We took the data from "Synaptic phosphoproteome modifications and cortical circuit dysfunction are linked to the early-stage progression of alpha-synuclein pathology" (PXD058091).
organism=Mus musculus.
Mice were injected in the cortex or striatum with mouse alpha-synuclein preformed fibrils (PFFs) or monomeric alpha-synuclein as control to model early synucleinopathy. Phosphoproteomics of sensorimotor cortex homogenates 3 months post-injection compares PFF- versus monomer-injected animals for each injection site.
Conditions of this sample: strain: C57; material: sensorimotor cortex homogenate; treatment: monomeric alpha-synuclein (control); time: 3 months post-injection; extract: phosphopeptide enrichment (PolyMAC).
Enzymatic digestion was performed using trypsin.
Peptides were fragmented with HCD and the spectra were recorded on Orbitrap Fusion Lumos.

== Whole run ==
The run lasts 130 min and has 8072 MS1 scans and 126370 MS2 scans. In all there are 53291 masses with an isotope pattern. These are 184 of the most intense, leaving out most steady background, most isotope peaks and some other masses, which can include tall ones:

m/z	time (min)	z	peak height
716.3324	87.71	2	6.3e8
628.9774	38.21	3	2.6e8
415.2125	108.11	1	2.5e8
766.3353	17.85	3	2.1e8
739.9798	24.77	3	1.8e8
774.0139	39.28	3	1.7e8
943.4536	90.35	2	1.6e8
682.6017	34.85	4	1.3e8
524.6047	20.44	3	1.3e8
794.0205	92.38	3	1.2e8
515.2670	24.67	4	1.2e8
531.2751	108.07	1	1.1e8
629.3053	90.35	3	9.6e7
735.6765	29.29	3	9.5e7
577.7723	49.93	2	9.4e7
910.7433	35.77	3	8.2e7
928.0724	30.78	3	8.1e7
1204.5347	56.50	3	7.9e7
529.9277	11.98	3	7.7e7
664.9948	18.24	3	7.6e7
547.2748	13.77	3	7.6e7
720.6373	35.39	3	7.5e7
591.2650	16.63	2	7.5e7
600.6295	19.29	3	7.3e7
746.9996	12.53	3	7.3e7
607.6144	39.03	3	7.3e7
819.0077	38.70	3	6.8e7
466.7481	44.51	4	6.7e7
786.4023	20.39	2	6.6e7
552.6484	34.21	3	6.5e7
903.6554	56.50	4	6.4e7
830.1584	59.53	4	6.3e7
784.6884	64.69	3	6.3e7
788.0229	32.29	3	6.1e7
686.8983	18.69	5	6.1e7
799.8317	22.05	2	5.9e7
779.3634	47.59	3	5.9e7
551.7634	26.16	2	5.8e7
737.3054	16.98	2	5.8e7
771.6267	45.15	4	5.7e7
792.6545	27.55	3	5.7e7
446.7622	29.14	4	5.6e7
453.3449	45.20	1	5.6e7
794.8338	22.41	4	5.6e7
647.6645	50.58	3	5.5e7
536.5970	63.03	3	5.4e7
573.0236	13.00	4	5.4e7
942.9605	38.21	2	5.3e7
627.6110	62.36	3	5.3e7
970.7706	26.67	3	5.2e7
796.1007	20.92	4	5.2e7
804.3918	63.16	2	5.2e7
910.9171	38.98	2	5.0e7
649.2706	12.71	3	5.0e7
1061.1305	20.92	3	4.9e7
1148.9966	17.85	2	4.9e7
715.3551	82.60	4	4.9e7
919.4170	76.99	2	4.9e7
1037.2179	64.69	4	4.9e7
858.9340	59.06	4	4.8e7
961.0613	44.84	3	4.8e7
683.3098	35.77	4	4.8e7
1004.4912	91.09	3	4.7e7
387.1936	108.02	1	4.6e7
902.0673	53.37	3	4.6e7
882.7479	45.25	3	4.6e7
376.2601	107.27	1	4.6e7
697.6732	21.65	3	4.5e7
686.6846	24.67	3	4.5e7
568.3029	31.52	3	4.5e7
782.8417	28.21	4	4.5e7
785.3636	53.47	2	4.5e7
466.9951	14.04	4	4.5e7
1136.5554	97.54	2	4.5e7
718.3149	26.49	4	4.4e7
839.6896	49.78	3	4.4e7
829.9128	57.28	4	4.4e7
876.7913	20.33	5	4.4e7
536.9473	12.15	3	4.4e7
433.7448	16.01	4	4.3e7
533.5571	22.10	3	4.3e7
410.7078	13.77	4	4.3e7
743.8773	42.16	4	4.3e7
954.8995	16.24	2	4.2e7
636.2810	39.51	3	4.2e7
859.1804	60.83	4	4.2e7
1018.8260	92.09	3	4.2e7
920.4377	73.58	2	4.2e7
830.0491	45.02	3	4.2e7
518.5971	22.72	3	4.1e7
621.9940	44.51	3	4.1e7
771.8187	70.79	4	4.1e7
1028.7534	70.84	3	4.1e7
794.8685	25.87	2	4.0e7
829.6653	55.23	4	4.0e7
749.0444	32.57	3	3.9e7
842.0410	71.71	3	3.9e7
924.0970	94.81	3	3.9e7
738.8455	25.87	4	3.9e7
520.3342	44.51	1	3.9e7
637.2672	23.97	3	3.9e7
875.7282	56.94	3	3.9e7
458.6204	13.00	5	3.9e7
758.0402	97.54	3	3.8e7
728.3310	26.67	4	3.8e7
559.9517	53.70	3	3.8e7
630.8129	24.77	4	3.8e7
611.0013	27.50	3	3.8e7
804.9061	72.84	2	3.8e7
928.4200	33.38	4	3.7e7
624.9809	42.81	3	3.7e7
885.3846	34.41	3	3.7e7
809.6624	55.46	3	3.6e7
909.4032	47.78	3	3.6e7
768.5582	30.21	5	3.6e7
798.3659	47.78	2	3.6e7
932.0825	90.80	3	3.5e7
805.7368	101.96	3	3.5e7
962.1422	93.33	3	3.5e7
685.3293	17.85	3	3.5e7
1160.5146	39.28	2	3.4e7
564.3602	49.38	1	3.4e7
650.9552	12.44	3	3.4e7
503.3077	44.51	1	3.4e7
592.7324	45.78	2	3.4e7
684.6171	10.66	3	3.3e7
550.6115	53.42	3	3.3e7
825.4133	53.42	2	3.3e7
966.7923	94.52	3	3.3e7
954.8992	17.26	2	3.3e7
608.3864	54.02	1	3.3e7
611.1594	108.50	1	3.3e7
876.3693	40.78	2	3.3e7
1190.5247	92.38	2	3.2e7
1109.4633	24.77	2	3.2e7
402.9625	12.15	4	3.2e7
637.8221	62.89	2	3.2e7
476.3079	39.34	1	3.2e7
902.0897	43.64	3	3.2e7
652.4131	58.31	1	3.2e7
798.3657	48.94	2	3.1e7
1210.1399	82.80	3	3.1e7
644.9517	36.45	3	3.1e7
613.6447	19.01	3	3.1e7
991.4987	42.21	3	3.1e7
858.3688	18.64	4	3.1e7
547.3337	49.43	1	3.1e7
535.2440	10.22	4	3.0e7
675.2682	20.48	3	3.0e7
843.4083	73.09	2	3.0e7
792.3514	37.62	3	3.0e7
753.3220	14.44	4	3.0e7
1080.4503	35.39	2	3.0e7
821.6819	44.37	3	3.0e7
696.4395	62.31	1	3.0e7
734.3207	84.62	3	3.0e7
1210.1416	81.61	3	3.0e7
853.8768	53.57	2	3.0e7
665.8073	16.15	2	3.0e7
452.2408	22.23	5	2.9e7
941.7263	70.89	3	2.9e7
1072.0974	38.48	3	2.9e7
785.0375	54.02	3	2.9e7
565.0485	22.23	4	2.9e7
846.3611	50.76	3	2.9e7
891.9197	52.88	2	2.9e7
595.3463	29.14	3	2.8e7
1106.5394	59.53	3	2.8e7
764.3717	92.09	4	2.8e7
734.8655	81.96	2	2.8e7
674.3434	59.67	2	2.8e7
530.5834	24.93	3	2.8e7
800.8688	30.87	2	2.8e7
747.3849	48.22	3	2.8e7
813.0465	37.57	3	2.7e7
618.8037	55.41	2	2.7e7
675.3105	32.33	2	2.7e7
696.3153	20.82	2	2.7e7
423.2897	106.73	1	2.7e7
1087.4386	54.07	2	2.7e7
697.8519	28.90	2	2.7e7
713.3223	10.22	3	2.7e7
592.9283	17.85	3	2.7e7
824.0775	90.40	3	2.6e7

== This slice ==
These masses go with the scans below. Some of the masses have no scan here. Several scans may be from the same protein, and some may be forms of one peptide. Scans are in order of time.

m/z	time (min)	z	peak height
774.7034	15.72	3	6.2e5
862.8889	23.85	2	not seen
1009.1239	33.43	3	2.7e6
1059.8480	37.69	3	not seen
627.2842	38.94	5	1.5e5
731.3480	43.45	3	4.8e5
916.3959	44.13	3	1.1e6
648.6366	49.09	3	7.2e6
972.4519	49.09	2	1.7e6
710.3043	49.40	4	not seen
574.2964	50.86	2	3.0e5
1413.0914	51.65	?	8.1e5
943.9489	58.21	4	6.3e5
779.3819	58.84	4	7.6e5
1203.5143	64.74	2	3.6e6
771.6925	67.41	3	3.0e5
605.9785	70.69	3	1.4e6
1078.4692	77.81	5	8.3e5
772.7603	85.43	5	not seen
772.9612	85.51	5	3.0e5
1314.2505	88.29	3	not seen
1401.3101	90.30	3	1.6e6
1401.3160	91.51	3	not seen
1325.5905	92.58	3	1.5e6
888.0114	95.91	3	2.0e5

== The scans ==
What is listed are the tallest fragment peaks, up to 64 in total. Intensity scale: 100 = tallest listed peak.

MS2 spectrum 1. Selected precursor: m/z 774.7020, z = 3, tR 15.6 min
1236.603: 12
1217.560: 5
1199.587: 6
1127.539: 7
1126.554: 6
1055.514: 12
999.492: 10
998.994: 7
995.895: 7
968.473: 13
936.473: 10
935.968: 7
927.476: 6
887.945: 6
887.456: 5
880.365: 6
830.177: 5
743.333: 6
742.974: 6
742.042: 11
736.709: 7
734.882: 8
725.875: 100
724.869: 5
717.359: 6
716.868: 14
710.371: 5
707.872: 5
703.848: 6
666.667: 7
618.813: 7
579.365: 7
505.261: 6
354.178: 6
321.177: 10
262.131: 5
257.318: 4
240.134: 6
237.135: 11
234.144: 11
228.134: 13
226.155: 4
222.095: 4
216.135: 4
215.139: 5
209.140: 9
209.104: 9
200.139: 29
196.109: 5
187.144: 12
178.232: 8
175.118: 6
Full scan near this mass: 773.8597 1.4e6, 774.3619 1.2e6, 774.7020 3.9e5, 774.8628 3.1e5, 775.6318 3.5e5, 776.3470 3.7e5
Best match: NLGS(ph)PPKSPTHASPQHTQTEK (confidence 0.85)
Protein: Bridge-like lipid transfer protein family member 3B (Bltp3b, A2RSJ4)
Peak assignments:
200.14	a(2)
228.13	b(2)
354.18	b(4)-H3PO4
505.26	y(4)
742.04	parent-H3PO4+++
887.46	y(16)++
927.48	y(17)-NH3++
935.97	y(17)++
936.47	y(17)++ isotope
968.47	y(8)
998.99	y(19)-H3PO4++
999.49	y(19)-H3PO4++ isotope
1055.51	y(9)
1126.55	y(10)

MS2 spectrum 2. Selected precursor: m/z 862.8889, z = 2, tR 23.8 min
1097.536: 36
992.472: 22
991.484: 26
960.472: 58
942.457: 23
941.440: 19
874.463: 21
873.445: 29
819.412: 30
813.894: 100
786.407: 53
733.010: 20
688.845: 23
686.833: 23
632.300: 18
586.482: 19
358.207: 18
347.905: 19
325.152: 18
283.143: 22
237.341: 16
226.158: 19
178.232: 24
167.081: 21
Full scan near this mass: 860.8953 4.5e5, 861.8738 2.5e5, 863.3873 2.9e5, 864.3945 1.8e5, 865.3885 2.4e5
Best match: SYIS(ph)PHSSPSQTPTR (confidence 0.90)
Protein: a variant or close relative of Autophagy-related protein 2 homolog B (Atg2b, Q80XK6)
Peak assignments:
632.30	y(12)-H3PO4++
688.85	y(13)-H3PO4++
786.41	y(7)
813.89	parent-H3PO4++
873.45	y(8)
942.46	y(9)-H2O
960.47	y(9)
1097.54	y(10)

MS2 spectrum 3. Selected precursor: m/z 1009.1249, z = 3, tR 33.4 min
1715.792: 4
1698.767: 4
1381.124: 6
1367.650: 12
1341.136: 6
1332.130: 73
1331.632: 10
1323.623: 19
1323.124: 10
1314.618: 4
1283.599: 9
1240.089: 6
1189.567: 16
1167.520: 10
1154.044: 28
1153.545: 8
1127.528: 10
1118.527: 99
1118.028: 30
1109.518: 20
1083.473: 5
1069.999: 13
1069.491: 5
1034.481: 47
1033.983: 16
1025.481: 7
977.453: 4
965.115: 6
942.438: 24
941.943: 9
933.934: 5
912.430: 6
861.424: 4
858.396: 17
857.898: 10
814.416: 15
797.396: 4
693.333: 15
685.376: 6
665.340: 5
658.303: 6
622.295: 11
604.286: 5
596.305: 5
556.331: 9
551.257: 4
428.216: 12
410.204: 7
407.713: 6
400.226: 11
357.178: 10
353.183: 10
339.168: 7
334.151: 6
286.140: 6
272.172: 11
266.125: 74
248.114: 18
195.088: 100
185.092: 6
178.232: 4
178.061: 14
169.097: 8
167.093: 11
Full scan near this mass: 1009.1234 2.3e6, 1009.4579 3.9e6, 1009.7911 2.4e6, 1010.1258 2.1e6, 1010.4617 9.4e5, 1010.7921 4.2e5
Best match: GHAPSTAAPAPSPAPMSSS(ph)VQSDEERQPR (confidence 0.30); GHAPSTAAPAPSPAPMS(ph)SSVQSDEERQPR (confidence 0.25); GHAPSTAAPAPSPAPMSS(ph)SVQSDEERQPR (confidence 0.25); GHAPSTAAPAPSPAPMSSSVQS(ph)DEERQPR (confidence 0.20)
The fragments leave the site open.
Protein: Transmembrane protein 163 (Tmem163, Q8C996)
Peak assignments, assuming the first:
167.09	a(2)
169.10	internal-AP
185.09	internal-PS
195.09	b(2)
248.11	b(3)-H2O
266.13	b(3)
272.17	y(2)
286.14	internal-PST
353.18	internal-PAPS
357.18	internal-APST
407.71	y(6)++
428.22	internal-PSTAA
551.26	b(6)
556.33	y(4)
604.29	b(7)-H2O
622.30	b(7)
665.34	a(8)
685.38	y(5)
693.33	b(8)
797.40	y(6)-NH3
814.42	y(6)
857.90	y(15)-H3PO4++
858.40	y(15)-H3PO4++ isotope
861.42	b(10)
941.94	y(17)-H3PO4++
1033.98	y(19)-H3PO4++
1069.49	y(20)-H3PO4++
1070.00	y(20)-H3PO4++ isotope
1118.03	y(21)-H3PO4++
1153.55	y(22)-H3PO4++
1331.63	y(26)-H3PO4++

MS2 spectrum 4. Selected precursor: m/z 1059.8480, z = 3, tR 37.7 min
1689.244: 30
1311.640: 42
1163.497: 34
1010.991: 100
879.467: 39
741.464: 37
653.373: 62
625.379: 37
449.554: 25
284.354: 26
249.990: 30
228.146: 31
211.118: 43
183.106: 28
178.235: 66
Best match: ARPSQLPEQS(ph)SSAQQN(deam)GSVSDISPVQAAKK isolated at M+1 (confidence 0.40); ARPSQLPEQSSSAQQNGSVSDIS(ph)PVQAAKK isolated at M+2 (confidence 0.05)
Protein: Isoform 1 of Kinesin-like protein KIF2A (Kif2a, P28740-1) (or a close relative), if the peptide is right
Peak assignments, assuming the first:
211.12	b(2)-NH3
228.15	b(2)
625.38	a(6)
653.37	b(6)
741.46	y(7)
879.47	b(8)

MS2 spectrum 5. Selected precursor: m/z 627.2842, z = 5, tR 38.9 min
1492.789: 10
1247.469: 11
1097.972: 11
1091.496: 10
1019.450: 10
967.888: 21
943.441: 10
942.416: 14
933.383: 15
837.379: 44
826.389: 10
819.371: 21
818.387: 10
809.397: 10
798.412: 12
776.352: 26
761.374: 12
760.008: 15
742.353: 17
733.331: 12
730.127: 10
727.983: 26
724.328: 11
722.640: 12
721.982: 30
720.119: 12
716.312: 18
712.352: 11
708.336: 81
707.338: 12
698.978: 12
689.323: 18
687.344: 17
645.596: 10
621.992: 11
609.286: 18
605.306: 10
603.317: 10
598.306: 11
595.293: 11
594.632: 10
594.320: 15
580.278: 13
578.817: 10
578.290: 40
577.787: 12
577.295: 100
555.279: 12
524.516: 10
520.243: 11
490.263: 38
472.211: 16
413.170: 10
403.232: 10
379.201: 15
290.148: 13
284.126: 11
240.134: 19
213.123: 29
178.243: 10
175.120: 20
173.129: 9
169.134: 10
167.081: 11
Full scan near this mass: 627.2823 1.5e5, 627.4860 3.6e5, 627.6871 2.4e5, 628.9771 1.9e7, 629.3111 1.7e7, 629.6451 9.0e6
Best match: KTPEGRAS(ph)PALGSGHHDGSGDSLEMSSLDR isolated at M+1 (confidence 0.50); KT(ph)PEGRASPALGSGHHDGSGDSLEMSSLDR isolated at M+1 (confidence 0.15); KTPEGRASPALGSGHHDGS(ph)GDSLEMSSLDR isolated at M+1 (confidence 0.10); KTPEGRASPALGS(ph)GHHDGSGDSLEMSSLDR isolated at M+1 (confidence 0.10)
The fragments leave the site open.
Protein: Mitochondrial import receptor subunit TOM70 (Tomm70, Q9CZW5)
Peak assignments, assuming the first:
175.12	y(1)
213.12	b(2)-NH3
284.13	internal-PEG
290.15	y(2)
403.23	y(3)
490.26	y(4)
577.30	y(5)
698.98	b(21)+++
708.34	y(6)
727.98	b(22)+++
819.37	y(7)-H2O
837.38	y(7)

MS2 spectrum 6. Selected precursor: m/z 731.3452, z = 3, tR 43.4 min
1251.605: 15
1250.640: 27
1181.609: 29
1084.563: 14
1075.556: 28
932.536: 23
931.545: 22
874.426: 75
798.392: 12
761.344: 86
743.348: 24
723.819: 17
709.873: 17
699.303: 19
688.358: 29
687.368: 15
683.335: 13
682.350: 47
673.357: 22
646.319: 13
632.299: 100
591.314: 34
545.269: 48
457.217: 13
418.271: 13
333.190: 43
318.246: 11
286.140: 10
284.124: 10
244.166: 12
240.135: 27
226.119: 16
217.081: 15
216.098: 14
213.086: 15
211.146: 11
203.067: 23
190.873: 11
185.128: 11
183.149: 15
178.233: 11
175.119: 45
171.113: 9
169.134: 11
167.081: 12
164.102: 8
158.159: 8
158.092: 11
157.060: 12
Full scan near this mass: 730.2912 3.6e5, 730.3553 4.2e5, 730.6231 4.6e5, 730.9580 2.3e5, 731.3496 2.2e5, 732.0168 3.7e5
Best match: SDSQQAVKS(ph)PPLLESPDASR (confidence 0.90); SDS(ph)QQAVKSPPLLESPDASR (confidence 0.10)
The fragments leave the site open.
Protein: Sorting nexin-17 (Snx17, Q8BVL3)
Peak assignments, assuming the first:
158.09	y(1)-NH3
171.11	internal-AV
175.12	y(1)
183.15	internal-PL-CO
203.07	b(2)
211.15	internal-PL
213.09	internal-PD
216.10	y(4)-NH3++
217.08	internal-ES
284.12	internal-PDA
333.19	y(3)
457.22	b(9)-H3PO4++
545.27	y(5)
591.31	y(11)++
632.30	y(6)
761.34	y(7)
874.43	y(8)
1084.56	y(10)
1181.61	y(11)
1250.64	y(12)-H3PO4

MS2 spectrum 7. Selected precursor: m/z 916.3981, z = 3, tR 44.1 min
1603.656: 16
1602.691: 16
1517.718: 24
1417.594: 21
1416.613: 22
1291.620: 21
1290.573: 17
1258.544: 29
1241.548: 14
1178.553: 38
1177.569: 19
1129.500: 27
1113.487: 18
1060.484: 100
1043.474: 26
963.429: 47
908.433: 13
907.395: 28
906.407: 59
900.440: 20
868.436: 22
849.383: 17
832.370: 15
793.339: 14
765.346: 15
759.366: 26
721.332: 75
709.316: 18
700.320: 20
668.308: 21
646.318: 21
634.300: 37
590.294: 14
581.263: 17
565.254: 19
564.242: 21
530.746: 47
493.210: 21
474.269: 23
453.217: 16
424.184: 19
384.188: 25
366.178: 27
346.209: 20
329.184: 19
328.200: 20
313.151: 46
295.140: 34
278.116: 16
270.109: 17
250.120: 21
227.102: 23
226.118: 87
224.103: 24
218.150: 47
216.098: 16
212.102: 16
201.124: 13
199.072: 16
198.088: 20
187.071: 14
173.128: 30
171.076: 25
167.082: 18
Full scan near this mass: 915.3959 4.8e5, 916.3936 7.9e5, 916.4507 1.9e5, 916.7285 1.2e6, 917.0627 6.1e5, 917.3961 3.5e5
Best match: QSPQSASLTFGEGTES(ph)PGGQSC(cam)QQAK (confidence 0.95)
Protein: FERM, ARHGEF and pleckstrin domain-containing protein 1 (Farp1, F8VPU2)
Peak assignments:
187.07	internal-GE
198.09	b(2)-H2O
199.07	b(2)-NH3
201.12	y(2)-NH3
212.10	internal-PGG
216.10	b(2)
218.15	y(2)
226.12	internal-PQ
295.14	b(3)-H2O
313.15	b(3)
328.20	y(3)-H2O
329.18	y(3)-NH3
346.21	y(3)
384.19	internal-PQSA
424.18	b(4)-NH3
474.27	y(4)
530.75	y(10)++
565.25	y(11)-H3PO4++
581.26	b(6)-H2O
634.30	y(5)
668.31	b(7)-H2O
721.33	y(6)
832.37	y(7)-NH3
849.38	y(7)
900.44	b(9)
906.41	y(8)
963.43	y(9)
1060.48	y(10)
1129.50	y(11)-H3PO4
1258.54	y(12)-H3PO4
1416.61	y(14)-H3PO4
1602.69	y(16)-H3PO4

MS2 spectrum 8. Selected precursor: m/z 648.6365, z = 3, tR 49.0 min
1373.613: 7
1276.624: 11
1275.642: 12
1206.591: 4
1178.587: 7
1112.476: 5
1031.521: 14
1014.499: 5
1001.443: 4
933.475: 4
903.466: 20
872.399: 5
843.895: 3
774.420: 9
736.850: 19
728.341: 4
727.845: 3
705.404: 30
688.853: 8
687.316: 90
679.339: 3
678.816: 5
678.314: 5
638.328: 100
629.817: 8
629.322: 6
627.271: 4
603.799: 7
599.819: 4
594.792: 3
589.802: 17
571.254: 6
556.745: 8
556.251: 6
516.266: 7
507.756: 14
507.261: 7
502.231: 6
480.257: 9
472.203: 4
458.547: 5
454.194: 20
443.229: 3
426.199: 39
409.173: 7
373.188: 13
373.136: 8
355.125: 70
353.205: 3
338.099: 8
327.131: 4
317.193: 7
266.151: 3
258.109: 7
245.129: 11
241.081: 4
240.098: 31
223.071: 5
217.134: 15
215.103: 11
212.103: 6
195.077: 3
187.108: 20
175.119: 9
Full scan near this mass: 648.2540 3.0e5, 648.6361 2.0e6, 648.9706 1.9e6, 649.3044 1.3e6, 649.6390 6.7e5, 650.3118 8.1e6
Best match: EQDVVPFQES(ph)PKYAAR (confidence 0.99)
Protein: SH3 and multiple ankyrin repeat domains protein 1 (Shank1, D3YZU1)
Peak assignments:
175.12	y(1)
187.11	internal-DV-CO
215.10	internal-DV
217.13	internal-PF-CO
240.10	b(2)-H2O
241.08	b(2)-NH3
245.13	internal-PF
258.11	b(2)
317.19	y(3)
353.21	y(6)++
355.13	b(3)-H2O
373.14	b(3)
373.19	internal-PFQ
454.19	b(4)-H2O
472.20	b(4)
480.26	y(4)
502.23	internal-PFQE
516.27	y(9)-H3PO4++
556.25	y(9)-H2O++
556.75	y(9)-NH3++
589.80	y(10)-H3PO4++
638.33	y(11)-H3PO4++
678.31	y(11)-H2O++
678.82	y(11)-H2O++ isotope
687.32	y(11)++
705.40	y(6)
727.85	y(12)-H2O++
728.34	y(12)-NH3++
736.85	y(12)++
774.42	y(7)-H3PO4
843.90	y(14)++
872.40	y(7)
903.47	y(8)-H3PO4
1001.44	y(8)
1031.52	y(9)-H3PO4
1112.48	y(9)-NH3
1178.59	y(10)-H3PO4
1275.64	y(11)-H3PO4
1373.61	y(11)

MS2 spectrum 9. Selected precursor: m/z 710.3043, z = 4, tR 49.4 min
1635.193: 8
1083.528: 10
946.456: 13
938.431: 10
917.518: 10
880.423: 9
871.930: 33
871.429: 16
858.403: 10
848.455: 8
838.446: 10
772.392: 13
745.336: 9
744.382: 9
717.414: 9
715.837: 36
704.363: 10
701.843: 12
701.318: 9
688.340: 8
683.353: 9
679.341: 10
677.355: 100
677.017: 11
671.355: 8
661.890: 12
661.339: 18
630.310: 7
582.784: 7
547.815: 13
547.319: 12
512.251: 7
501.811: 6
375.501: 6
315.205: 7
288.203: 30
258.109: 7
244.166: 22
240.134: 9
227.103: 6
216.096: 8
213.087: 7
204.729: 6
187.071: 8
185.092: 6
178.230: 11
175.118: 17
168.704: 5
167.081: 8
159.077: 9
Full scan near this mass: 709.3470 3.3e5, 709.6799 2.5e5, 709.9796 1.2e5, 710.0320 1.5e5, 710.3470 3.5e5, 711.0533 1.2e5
Best match: ADAPDAGAQS(ph)DSELPSYHQNDVSLDR (confidence 0.80); ADAPDAGAQSDS(ph)ELPSYHQNDVSLDR (confidence 0.10)
The fragments leave the site open.
Protein: Golgi-specific brefeldin A-resistance guanine nucleotide exchange factor 1 (Gbf1, Q6DFZ1)
Peak assignments, assuming the first:
159.08	a(2)
175.12	y(1)
187.07	b(2)
258.11	b(3)
704.36	y(6)
715.84	y(12)++
772.39	y(13)++
880.42	y(15)++
946.46	y(8)
1083.53	y(9)

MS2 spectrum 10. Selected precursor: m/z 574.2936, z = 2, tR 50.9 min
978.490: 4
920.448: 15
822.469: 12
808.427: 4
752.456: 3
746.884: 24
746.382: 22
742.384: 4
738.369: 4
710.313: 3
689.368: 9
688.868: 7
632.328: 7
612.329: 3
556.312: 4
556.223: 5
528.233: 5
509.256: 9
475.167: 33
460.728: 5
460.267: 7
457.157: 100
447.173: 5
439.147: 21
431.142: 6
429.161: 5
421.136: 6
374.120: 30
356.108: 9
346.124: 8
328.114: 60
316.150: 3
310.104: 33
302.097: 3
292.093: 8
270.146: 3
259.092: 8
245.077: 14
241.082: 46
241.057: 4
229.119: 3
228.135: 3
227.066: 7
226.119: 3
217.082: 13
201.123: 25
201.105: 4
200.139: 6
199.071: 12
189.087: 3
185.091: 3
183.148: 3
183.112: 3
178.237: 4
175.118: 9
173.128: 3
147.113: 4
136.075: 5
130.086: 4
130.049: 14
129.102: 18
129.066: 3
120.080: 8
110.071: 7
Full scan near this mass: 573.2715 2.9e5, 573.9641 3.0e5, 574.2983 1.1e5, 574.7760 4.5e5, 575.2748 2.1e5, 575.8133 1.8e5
Best match: unassigned

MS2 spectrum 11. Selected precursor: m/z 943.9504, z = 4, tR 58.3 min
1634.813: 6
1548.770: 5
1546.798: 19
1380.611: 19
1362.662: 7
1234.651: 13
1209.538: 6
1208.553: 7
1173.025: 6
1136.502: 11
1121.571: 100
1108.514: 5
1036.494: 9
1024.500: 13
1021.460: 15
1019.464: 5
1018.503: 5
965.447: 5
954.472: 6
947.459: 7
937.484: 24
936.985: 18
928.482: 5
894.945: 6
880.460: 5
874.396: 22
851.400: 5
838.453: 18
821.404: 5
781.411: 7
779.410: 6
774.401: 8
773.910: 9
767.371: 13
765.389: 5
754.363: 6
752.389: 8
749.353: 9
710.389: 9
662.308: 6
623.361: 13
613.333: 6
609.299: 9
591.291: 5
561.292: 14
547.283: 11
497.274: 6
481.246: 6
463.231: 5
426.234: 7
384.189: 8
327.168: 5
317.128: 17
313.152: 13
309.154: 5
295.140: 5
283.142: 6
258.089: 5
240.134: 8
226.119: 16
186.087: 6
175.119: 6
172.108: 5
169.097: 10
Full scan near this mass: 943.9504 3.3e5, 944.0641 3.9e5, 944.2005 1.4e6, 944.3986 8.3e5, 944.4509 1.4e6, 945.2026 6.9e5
Best match: GS(ph)PGSIQGTPC(cam)PGTQLGPQPAASPSQLPADQSPHTLR (confidence 0.45); GSPGS(ph)IQGTPC(cam)PGTQLGPQPAASPSQLPADQSPHTLR (confidence 0.25); GSPGSIQGT(ph)PC(cam)PGTQLGPQPAASPSQLPADQSPHTLR (confidence 0.20)
The fragments leave the site open.
Protein: Rho GTPase-activating protein 44 (Arhgap44, Q5SSM3)
Peak assignments, assuming the first:
169.10	internal-PA
175.12	y(1)
186.09	internal-QG
226.12	internal-PQ
240.13	internal-PAA
258.09	internal-PC(cam)
283.14	internal-GPQ
295.14	internal-PSQ-H2O
313.15	internal-PSQ
327.17	internal-PAAS
384.19	internal-QGTP
426.23	internal-PSQL
481.25	b(6)-H3PO4
497.27	internal-PGTQL
561.29	y(10)++
609.30	b(7)-H3PO4
623.36	y(5)
710.39	y(6)
765.39	y(14)-NH3++
767.37	b(9)-H3PO4
773.91	y(14)++
838.45	y(7)
928.48	y(18)-NH3++
936.99	y(18)++
937.48	y(18)++ isotope
1024.50	y(9)
1121.57	y(10)
1234.65	y(11)
1546.80	y(14)

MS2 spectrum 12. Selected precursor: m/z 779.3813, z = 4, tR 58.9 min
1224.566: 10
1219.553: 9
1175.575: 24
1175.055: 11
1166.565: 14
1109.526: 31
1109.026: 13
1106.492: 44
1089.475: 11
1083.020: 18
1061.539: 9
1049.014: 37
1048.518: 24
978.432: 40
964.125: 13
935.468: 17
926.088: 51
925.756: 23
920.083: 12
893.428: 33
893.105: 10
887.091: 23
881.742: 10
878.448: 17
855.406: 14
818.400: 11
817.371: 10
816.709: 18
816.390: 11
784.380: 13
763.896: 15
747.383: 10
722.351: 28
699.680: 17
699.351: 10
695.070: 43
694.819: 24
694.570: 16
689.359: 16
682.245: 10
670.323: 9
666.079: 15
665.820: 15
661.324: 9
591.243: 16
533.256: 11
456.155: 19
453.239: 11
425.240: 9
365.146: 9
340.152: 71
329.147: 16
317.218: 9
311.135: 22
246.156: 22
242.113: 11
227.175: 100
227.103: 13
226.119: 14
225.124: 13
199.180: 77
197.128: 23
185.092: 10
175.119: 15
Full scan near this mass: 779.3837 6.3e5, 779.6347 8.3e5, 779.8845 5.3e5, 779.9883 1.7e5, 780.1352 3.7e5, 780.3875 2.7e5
Best match: LLLPGSSPSS(ph)PEDEVKDREGEVTASHGLK (confidence 0.70); LLLPGSS(ph)PSSPEDEVKDREGEVTASHGLK (confidence 0.10)
The fragments leave the site open.
Protein: Protein furry homolog (Fry, E9Q8I9), if the peptide is right
Peak assignments, assuming the first:
199.18	a(2)
227.18	b(2)
242.11	internal-PGS
317.22	y(3)
329.15	internal-PGSS
694.57	y(26)++++
694.82	y(26)++++ isotope
695.07	y(26)++++ 2nd isotope
699.35	y(19)+++
699.68	y(19)+++ isotope
763.90	y(14)++
925.76	y(26)+++
926.09	y(26)+++ isotope
935.47	y(17)++
1048.52	y(19)++
1049.01	y(19)++ isotope
1083.02	y(20)-H3PO4++

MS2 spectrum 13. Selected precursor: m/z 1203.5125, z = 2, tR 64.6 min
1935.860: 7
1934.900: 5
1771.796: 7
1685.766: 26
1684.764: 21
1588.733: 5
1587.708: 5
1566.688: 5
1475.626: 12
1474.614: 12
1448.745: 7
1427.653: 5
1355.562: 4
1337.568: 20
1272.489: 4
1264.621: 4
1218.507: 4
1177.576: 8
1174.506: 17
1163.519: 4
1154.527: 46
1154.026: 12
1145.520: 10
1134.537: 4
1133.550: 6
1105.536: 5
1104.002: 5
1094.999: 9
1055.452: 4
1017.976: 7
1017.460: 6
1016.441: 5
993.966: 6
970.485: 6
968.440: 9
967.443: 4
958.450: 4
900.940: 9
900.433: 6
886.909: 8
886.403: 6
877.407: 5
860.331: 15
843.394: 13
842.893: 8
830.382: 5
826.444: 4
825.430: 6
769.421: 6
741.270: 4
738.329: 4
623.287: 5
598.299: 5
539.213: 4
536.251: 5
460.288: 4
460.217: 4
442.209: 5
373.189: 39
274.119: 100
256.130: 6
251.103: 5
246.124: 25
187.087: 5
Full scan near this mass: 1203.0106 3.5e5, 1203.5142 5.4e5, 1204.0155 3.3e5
Best match: SWVYSPLHYSARPAS(ph)DGESDT isolated at M+1 (confidence 0.80); SWVYSPLHYSARPASDGES(ph)DT isolated at M+1 (confidence 0.10); SWVYSPLHYS(ph)ARPASDGESDT isolated at M+1 (confidence 0.10)
The fragments leave the site open.
Protein: Phosphatidylinositol 4-phosphate 5-kinase type-1 gamma (Pip5k1c, O70161)
Peak assignments, assuming the first:
246.12	a(2)
251.10	internal-YS
274.12	b(2)
373.19	b(3)
536.25	b(4)
598.30	internal-PLHYS
623.29	b(5)
842.89	y(16)-H3PO4++
843.39	y(16)-H3PO4++ isotope
860.33	y(9)-H3PO4
886.40	y(17)-H3PO4++
886.91	y(17)-H3PO4++ isotope
900.43	b(16)-H3PO4++
900.94	b(16)-H3PO4++ isotope
970.49	b(8)
1016.44	y(10)-H3PO4
1017.46	y(19)-H3PO4++
1133.55	b(9)
1154.03	parent-H3PO4++
1154.53	parent-H3PO4++ isotope
1174.51	y(12)-H3PO4
1272.49	y(12)
1337.57	y(13)-H3PO4
1474.61	y(14)-H3PO4
1475.63	y(14)-H3PO4 isotope
1587.71	y(15)-H3PO4
1684.76	y(16)-H3PO4
1685.77	y(16)-H3PO4 isotope
1771.80	y(17)-H3PO4
1934.90	y(18)-H3PO4

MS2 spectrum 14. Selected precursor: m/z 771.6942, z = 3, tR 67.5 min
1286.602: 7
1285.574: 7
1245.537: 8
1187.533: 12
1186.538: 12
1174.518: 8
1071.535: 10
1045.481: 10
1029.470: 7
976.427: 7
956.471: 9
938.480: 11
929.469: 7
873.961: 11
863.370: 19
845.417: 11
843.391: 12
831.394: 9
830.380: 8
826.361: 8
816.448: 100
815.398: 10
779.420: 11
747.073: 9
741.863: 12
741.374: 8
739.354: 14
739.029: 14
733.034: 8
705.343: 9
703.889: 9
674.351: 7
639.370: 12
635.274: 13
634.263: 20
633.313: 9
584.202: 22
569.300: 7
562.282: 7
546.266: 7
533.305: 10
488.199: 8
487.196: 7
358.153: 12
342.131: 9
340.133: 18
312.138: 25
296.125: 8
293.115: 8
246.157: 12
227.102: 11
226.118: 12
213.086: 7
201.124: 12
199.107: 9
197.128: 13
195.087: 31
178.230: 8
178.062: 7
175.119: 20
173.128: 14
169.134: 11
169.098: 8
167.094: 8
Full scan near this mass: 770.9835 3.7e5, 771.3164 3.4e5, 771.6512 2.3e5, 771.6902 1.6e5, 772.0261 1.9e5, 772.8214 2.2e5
Best match: (ac)-MS(ph)PEDPQETQPLLRPPEAR (confidence 0.90)
Protein: Solute carrier family 2, facilitated glucose transporter member 8 (Slc2a8, Q9JIF3)
Peak assignments:
175.12	y(1)
246.16	y(2)
340.13	b(3)-H3PO4
342.13	internal-PED
569.30	y(5)
584.20	b(5)-H3PO4
639.37	y(11)++
703.89	y(12)++
739.03	parent-H3PO4+++
816.45	y(14)++
873.96	y(15)++
929.47	y(16)-H2O++
938.48	y(16)++

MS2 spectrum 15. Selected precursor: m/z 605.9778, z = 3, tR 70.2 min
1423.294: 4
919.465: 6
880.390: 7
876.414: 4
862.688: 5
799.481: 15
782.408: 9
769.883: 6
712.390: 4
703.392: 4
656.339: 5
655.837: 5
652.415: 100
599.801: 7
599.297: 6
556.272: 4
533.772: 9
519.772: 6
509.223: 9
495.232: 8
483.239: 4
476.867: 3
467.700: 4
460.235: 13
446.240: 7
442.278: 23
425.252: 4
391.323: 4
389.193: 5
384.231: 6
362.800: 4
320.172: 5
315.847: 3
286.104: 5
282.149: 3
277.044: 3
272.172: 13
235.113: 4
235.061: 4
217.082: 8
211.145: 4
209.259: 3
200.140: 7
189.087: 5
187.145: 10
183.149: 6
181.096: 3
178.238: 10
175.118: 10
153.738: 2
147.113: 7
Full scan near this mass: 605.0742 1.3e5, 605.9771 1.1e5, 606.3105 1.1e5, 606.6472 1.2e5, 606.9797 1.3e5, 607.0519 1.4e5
Best match: TDS(ph)SKAPLHFPIPAVR (confidence 0.70); TDSS(ph)KAPLHFPIPAVR (confidence 0.15)
The fragments leave the site open.
Protein: Autophagy-related protein 2 homolog B (Atg2b, Q80XK6)
Peak assignments, assuming the first:
175.12	y(1)
183.15	internal-PL-CO
189.09	a(2)
200.14	internal-KA
211.15	internal-PL
217.08	b(2)
286.10	b(3)-H3PO4
425.25	y(4)-NH3
442.28	y(4)
460.24	b(9)-H3PO4++
509.22	b(9)++
533.77	b(10)-H3PO4++
652.42	y(6)
782.41	b(8)-H3PO4
799.48	y(7)
880.39	b(8)
919.47	b(9)-H3PO4

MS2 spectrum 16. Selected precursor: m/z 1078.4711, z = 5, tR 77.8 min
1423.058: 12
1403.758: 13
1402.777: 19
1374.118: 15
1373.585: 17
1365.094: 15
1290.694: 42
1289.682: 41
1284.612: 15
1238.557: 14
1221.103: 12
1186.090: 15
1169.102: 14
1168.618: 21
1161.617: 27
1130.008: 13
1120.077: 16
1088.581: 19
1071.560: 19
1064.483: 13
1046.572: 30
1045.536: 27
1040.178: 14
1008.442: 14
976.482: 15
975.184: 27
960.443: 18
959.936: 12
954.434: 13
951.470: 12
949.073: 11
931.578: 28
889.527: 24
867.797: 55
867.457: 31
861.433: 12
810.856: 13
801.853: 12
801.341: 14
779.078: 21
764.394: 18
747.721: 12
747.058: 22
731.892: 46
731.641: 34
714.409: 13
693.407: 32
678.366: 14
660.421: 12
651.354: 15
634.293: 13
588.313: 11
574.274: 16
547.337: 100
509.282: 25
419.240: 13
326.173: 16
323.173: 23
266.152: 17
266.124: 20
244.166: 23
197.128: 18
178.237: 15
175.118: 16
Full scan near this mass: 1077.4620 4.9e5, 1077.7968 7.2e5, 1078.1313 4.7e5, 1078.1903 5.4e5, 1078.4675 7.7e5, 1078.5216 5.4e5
Best match: unknown

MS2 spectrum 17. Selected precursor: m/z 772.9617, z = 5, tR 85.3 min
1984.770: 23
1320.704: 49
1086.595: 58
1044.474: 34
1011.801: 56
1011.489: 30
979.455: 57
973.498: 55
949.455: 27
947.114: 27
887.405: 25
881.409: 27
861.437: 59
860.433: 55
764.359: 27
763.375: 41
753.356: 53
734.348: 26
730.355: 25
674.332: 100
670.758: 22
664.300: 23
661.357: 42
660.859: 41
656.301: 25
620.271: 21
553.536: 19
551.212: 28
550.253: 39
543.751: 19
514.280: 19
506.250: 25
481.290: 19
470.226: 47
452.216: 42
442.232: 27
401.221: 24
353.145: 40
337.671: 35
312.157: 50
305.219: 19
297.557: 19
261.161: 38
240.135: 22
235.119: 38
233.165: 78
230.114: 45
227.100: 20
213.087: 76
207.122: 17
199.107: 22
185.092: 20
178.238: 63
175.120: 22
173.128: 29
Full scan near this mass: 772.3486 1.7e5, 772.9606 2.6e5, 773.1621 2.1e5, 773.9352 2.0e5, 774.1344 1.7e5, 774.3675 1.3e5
Best match: FLPDVS(ph)APPPEEPHSDSEGAGSGAQPHLLSVPELC(cam)R isolated at M+1 (confidence 0.20); FLPDVSAPPPEEPHSDS(ph)EGAGSGAQPHLLSVPELC(cam)R isolated at M+1 (confidence 0.10); FLPDVSAPPPEEPHS(ph)DSEGAGSGAQPHLLSVPELC(cam)R isolated at M+1 (confidence 0.10); FLPDVSAPPPEEPHSDSEGAGS(ph)GAQPHLLSVPELC(cam)R isolated at M+1 (confidence 0.05)
The fragments leave the site open.
Protein: Reticulophagy regulator 2 (Retreg2, Q6NS82), if the peptide is right
Peak assignments, assuming the first:
175.12	y(1)
233.17	a(2)
261.16	b(2)
312.16	internal-PDV
337.67	y(5)++
550.25	internal-PPPEE
660.86	y(11)++
661.36	y(11)++ isotope
674.33	y(5)
860.43	y(7)
861.44	y(7) isotope
973.50	y(8)
1086.60	y(9)
1320.70	y(11)

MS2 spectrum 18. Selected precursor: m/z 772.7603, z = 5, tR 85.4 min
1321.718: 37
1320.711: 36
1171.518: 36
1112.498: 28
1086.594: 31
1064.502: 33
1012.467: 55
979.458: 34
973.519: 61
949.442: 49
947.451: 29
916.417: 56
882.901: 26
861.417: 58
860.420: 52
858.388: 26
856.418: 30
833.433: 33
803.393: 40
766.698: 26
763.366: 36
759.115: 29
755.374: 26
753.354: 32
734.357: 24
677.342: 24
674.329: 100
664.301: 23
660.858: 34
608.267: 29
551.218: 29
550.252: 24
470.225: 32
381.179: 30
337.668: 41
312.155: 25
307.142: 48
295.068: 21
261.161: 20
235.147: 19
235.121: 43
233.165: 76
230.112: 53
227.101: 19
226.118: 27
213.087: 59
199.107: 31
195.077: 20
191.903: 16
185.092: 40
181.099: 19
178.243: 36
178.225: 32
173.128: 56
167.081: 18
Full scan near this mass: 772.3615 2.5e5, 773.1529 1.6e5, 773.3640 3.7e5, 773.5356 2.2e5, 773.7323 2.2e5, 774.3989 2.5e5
Best match: FLPDVS(ph)APPPEEPHSDSEGAGSGAQPHLLSVPELC(cam)R (confidence 0.25); FLPDVSAPPPEEPHSDS(ph)EGAGSGAQPHLLSVPELC(cam)R (confidence 0.15); FLPDVSAPPPEEPHS(ph)DSEGAGSGAQPHLLSVPELC(cam)R (confidence 0.15); FLPDVSAPPPEEPHSDSEGAGS(ph)GAQPHLLSVPELC(cam)R (confidence 0.10)
The fragments leave the site open.
Protein: Reticulophagy regulator 2 (Retreg2, Q6NS82), if the peptide is right
Peak assignments, assuming the first:
233.17	a(2)
261.16	b(2)
312.16	internal-PDV
337.67	y(5)++
550.25	internal-PPPEE
660.86	y(11)++
674.33	y(5)
860.42	y(7)
861.42	y(7) isotope
973.52	y(8)
1086.59	y(9)
1320.71	y(11)
1321.72	y(11) isotope

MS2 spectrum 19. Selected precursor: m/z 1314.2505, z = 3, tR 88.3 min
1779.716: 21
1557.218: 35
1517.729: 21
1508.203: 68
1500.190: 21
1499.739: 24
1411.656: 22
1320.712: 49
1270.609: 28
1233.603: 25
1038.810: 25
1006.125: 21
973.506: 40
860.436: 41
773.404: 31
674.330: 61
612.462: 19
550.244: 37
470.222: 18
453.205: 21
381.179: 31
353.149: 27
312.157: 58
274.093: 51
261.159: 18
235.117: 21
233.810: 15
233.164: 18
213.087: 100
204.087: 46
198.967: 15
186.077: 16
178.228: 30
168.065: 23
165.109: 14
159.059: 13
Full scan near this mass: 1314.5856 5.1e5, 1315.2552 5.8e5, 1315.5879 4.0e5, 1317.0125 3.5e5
Best match: FLPDVS(ph)APPPEEPHSDS(ph)EGAGSGAQPHLLSVPELC(cam)R isolated at M+1 (confidence 0.15); FLPDVS(ph)APPPEEPHS(ph)DSEGAGSGAQPHLLSVPELC(cam)R isolated at M+1 (confidence 0.15); FLPDVS(ph)APPPEEPHSDSEGAGS(ph)GAQPHLLSVPELC(cam)R isolated at M+1 (confidence 0.15); FLPDVSAPPPEEPHS(ph)DS(ph)EGAGSGAQPHLLSVPELC(cam)R isolated at M+1 (confidence 0.05)
The fragments leave the site open.
Protein: Reticulophagy regulator 2 (Retreg2, Q6NS82), if the peptide is right
Peak assignments, assuming the first:
233.16	a(2)
261.16	b(2)
312.16	internal-PDV
674.33	y(5)
773.40	y(6)
860.44	y(7)
973.51	y(8)
1320.71	y(11)
1557.22	y(29)-NH3++

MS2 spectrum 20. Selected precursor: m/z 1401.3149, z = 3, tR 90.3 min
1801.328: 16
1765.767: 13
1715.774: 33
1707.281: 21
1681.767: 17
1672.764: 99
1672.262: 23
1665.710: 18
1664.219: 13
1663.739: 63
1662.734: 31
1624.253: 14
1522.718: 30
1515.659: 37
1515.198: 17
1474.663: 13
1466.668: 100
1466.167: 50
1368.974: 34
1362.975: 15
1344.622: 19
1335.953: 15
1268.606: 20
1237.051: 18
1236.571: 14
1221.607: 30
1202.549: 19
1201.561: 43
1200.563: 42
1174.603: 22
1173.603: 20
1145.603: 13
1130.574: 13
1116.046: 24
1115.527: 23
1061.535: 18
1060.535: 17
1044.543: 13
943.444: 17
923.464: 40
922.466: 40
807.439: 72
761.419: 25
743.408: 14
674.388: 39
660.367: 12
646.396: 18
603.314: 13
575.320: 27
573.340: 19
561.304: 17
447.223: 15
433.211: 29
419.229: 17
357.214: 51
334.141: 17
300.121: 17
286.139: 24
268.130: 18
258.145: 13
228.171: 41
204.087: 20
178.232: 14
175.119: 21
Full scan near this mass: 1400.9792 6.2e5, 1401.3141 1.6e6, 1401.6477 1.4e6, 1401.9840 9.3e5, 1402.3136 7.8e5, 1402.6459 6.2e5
Best match: VKEFGISPSDIPFSQGGGSRPDLS(ph)PSYDYDDFSPSITR isolated at M+1 (confidence 0.55); VKEFGISPSDIPFS(ph)QGGGSRPDLSPSYDYDDFSPSITR isolated at M+1 (confidence 0.15); VKEFGISPSDIPFSQGGGS(ph)RPDLSPSYDYDDFSPSITR isolated at M+1 (confidence 0.10)
The fragments leave the site open.
Protein: Isoform 1 of Kinesin-like protein KIF2A (Kif2a, P28740-1)
Peak assignments, assuming the first:
175.12	y(1)
228.17	b(2)
258.15	internal-GIS
300.12	internal-PSD
334.14	internal-EFG
357.21	b(3)
447.22	internal-EFGI
561.30	b(5)
573.34	y(5)
646.40	a(6)
660.37	y(6)
674.39	b(6)
743.41	b(7)-H2O
761.42	b(7)
807.44	y(7)
922.47	y(8)
923.46	y(8) isotope
1060.54	b(10)
1061.54	b(10) isotope
1200.56	y(10)
1201.56	y(10) isotope
1662.73	y(14)
1663.74	y(14) isotope

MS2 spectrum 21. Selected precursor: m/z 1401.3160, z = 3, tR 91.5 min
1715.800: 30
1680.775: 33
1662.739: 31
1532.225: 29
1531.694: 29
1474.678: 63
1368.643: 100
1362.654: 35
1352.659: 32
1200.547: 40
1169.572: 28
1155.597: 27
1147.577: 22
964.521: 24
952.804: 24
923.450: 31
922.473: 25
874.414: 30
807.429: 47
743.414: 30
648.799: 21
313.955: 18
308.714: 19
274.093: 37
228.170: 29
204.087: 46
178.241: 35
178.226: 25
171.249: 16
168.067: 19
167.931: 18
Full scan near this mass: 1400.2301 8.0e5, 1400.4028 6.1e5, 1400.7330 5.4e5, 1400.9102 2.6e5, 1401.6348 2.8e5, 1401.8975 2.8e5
Best match: VKEFGIS(ph)PSDIPFSQGGGSRPDLSPSYDYDDFSPSITR isolated at M+1 (confidence 0.60)
Protein: Isoform 1 of Kinesin-like protein KIF2A (Kif2a, P28740-1), if the peptide is right
Peak assignments:
228.17	b(2)
743.41	b(7)-H3PO4
807.43	y(7)
922.47	y(8)
1155.60	b(11)-H3PO4
1200.55	y(10)
1474.68	y(27)++
1662.74	y(14)
1680.78	y(31)++

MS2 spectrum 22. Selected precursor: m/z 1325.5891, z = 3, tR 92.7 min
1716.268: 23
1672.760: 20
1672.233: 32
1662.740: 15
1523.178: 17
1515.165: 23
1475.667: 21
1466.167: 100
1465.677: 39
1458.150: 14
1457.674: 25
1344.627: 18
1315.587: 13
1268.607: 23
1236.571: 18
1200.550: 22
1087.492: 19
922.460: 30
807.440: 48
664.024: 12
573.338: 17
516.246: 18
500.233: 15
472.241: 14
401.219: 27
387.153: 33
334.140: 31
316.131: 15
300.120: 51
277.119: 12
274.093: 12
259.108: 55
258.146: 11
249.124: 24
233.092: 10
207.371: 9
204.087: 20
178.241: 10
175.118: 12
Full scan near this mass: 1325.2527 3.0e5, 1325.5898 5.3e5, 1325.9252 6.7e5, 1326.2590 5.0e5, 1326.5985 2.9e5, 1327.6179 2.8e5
Best match: EFGISPSDIPFSQGGGSRPDLS(ph)PSYDYDDFSPSITR isolated at M+1 (confidence 0.60); EFGISPSDIPFSQGGGS(ph)RPDLSPSYDYDDFSPSITR isolated at M+1 (confidence 0.15); EFGISPSDIPFS(ph)QGGGSRPDLSPSYDYDDFSPSITR isolated at M+1 (confidence 0.10)
The fragments leave the site open.
Protein: Isoform 1 of Kinesin-like protein KIF2A (Kif2a, P28740-1)
Peak assignments, assuming the first:
175.12	y(1)
249.12	a(2)
258.15	internal-GIS
259.11	b(2)-H2O
277.12	b(2)
300.12	internal-PSD
316.13	b(3)-H2O
334.14	b(3)
387.15	internal-SPSD
516.25	b(5)-H2O
573.34	y(5)
807.44	y(7)
922.46	y(8)
1200.55	y(10)
1315.59	y(11)
1465.68	y(27)-H3PO4++
1466.17	y(27)-H3PO4++ isotope
1662.74	y(14)
1672.23	y(30)++

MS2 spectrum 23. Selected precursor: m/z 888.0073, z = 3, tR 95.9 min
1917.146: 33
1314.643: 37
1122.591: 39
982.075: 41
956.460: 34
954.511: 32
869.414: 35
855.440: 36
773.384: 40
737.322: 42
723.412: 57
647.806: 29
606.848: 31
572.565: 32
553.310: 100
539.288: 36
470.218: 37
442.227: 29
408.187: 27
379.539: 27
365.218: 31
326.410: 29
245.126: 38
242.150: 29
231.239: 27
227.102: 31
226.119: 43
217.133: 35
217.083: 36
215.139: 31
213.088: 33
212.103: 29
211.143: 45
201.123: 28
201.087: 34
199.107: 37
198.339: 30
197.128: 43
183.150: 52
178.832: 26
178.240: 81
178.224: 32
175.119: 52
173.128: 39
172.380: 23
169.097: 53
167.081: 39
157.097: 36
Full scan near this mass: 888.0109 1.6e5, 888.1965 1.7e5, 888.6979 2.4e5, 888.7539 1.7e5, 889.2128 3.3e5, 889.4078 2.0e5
Best match: not identified

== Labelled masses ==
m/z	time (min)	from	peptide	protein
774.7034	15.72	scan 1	NLGS(ph)PPKSPTHASPQHTQTEK	Bltp3b
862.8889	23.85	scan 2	SYIS(ph)PHSSPSQTPTR	a variant or close relative of Atg2b
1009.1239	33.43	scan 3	GHAPSTAAPAPSPAPMSSS(ph)VQSDEERQPR (site uncertain)	Tmem163
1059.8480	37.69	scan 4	ARPSQLPEQS(ph)SSAQQN(deam)GSVSDISPVQAAKK isolated at M+1 (only a guess)	Kif2a (or a close relative), if the peptide is right
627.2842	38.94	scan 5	KTPEGRAS(ph)PALGSGHHDGSGDSLEMSSLDR isolated at M+1 (site uncertain)	Tomm70
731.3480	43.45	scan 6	SDSQQAVKS(ph)PPLLESPDASR (site uncertain)	Snx17
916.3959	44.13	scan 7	QSPQSASLTFGEGTES(ph)PGGQSC(cam)QQAK	Farp1
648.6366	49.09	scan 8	EQDVVPFQES(ph)PKYAAR	Shank1
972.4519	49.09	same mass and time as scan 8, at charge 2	EQDVVPFQES(ph)PKYAAR	Shank1
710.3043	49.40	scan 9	ADAPDAGAQS(ph)DSELPSYHQNDVSLDR (site uncertain)	Gbf1
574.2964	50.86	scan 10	unknown	-
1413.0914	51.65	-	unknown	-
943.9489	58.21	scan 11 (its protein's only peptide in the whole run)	GS(ph)PGSIQGTPC(cam)PGTQLGPQPAASPSQLPADQSPHTLR (site uncertain)	Arhgap44 (rests on one peptide)
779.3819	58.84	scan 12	LLLPGSSPSS(ph)PEDEVKDREGEVTASHGLK (uncertain)	Fry, if the peptide is right
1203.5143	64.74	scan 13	SWVYSPLHYSARPAS(ph)DGESDT isolated at M+1 (site uncertain)	Pip5k1c
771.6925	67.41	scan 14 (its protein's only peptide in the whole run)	(ac)-MS(ph)PEDPQETQPLLRPPEAR	Slc2a8 (rests on one peptide)
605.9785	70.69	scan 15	TDS(ph)SKAPLHFPIPAVR (site uncertain)	Atg2b
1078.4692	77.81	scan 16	unknown	-
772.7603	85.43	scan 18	FLPDVS(ph)APPPEEPHSDSEGAGSGAQPHLLSVPELC(cam)R (only a guess)	Retreg2, if the peptide is right
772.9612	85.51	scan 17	FLPDVS(ph)APPPEEPHSDSEGAGSGAQPHLLSVPELC(cam)R isolated at M+1 (only a guess)	Retreg2, if the peptide is right
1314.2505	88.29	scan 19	FLPDVS(ph)APPPEEPHSDS(ph)EGAGSGAQPHLLSVPELC(cam)R isolated at M+1 (only a guess)	Retreg2, if the peptide is right
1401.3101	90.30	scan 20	VKEFGISPSDIPFSQGGGSRPDLS(ph)PSYDYDDFSPSITR isolated at M+1 (site uncertain)	Kif2a
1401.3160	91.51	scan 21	VKEFGIS(ph)PSDIPFSQGGGSRPDLSPSYDYDDFSPSITR isolated at M+1 (uncertain)	Kif2a, if the peptide is right
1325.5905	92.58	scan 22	EFGISPSDIPFSQGGGSRPDLS(ph)PSYDYDDFSPSITR isolated at M+1 (site uncertain)	Kif2a
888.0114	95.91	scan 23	unknown	-

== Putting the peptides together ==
- Scans 2 and 15: 2 peptides of Autophagy-related protein 2 homolog B (Atg2b, Q80XK6) or of its close relatives.
- Scans 20 and 22: 2 peptides of Isoform 1 of Kinesin-like protein KIF2A (Kif2a, P28740-1). These scans cover residues 522-559 of its 716 residues. Scans 4 and 21 may belong here too.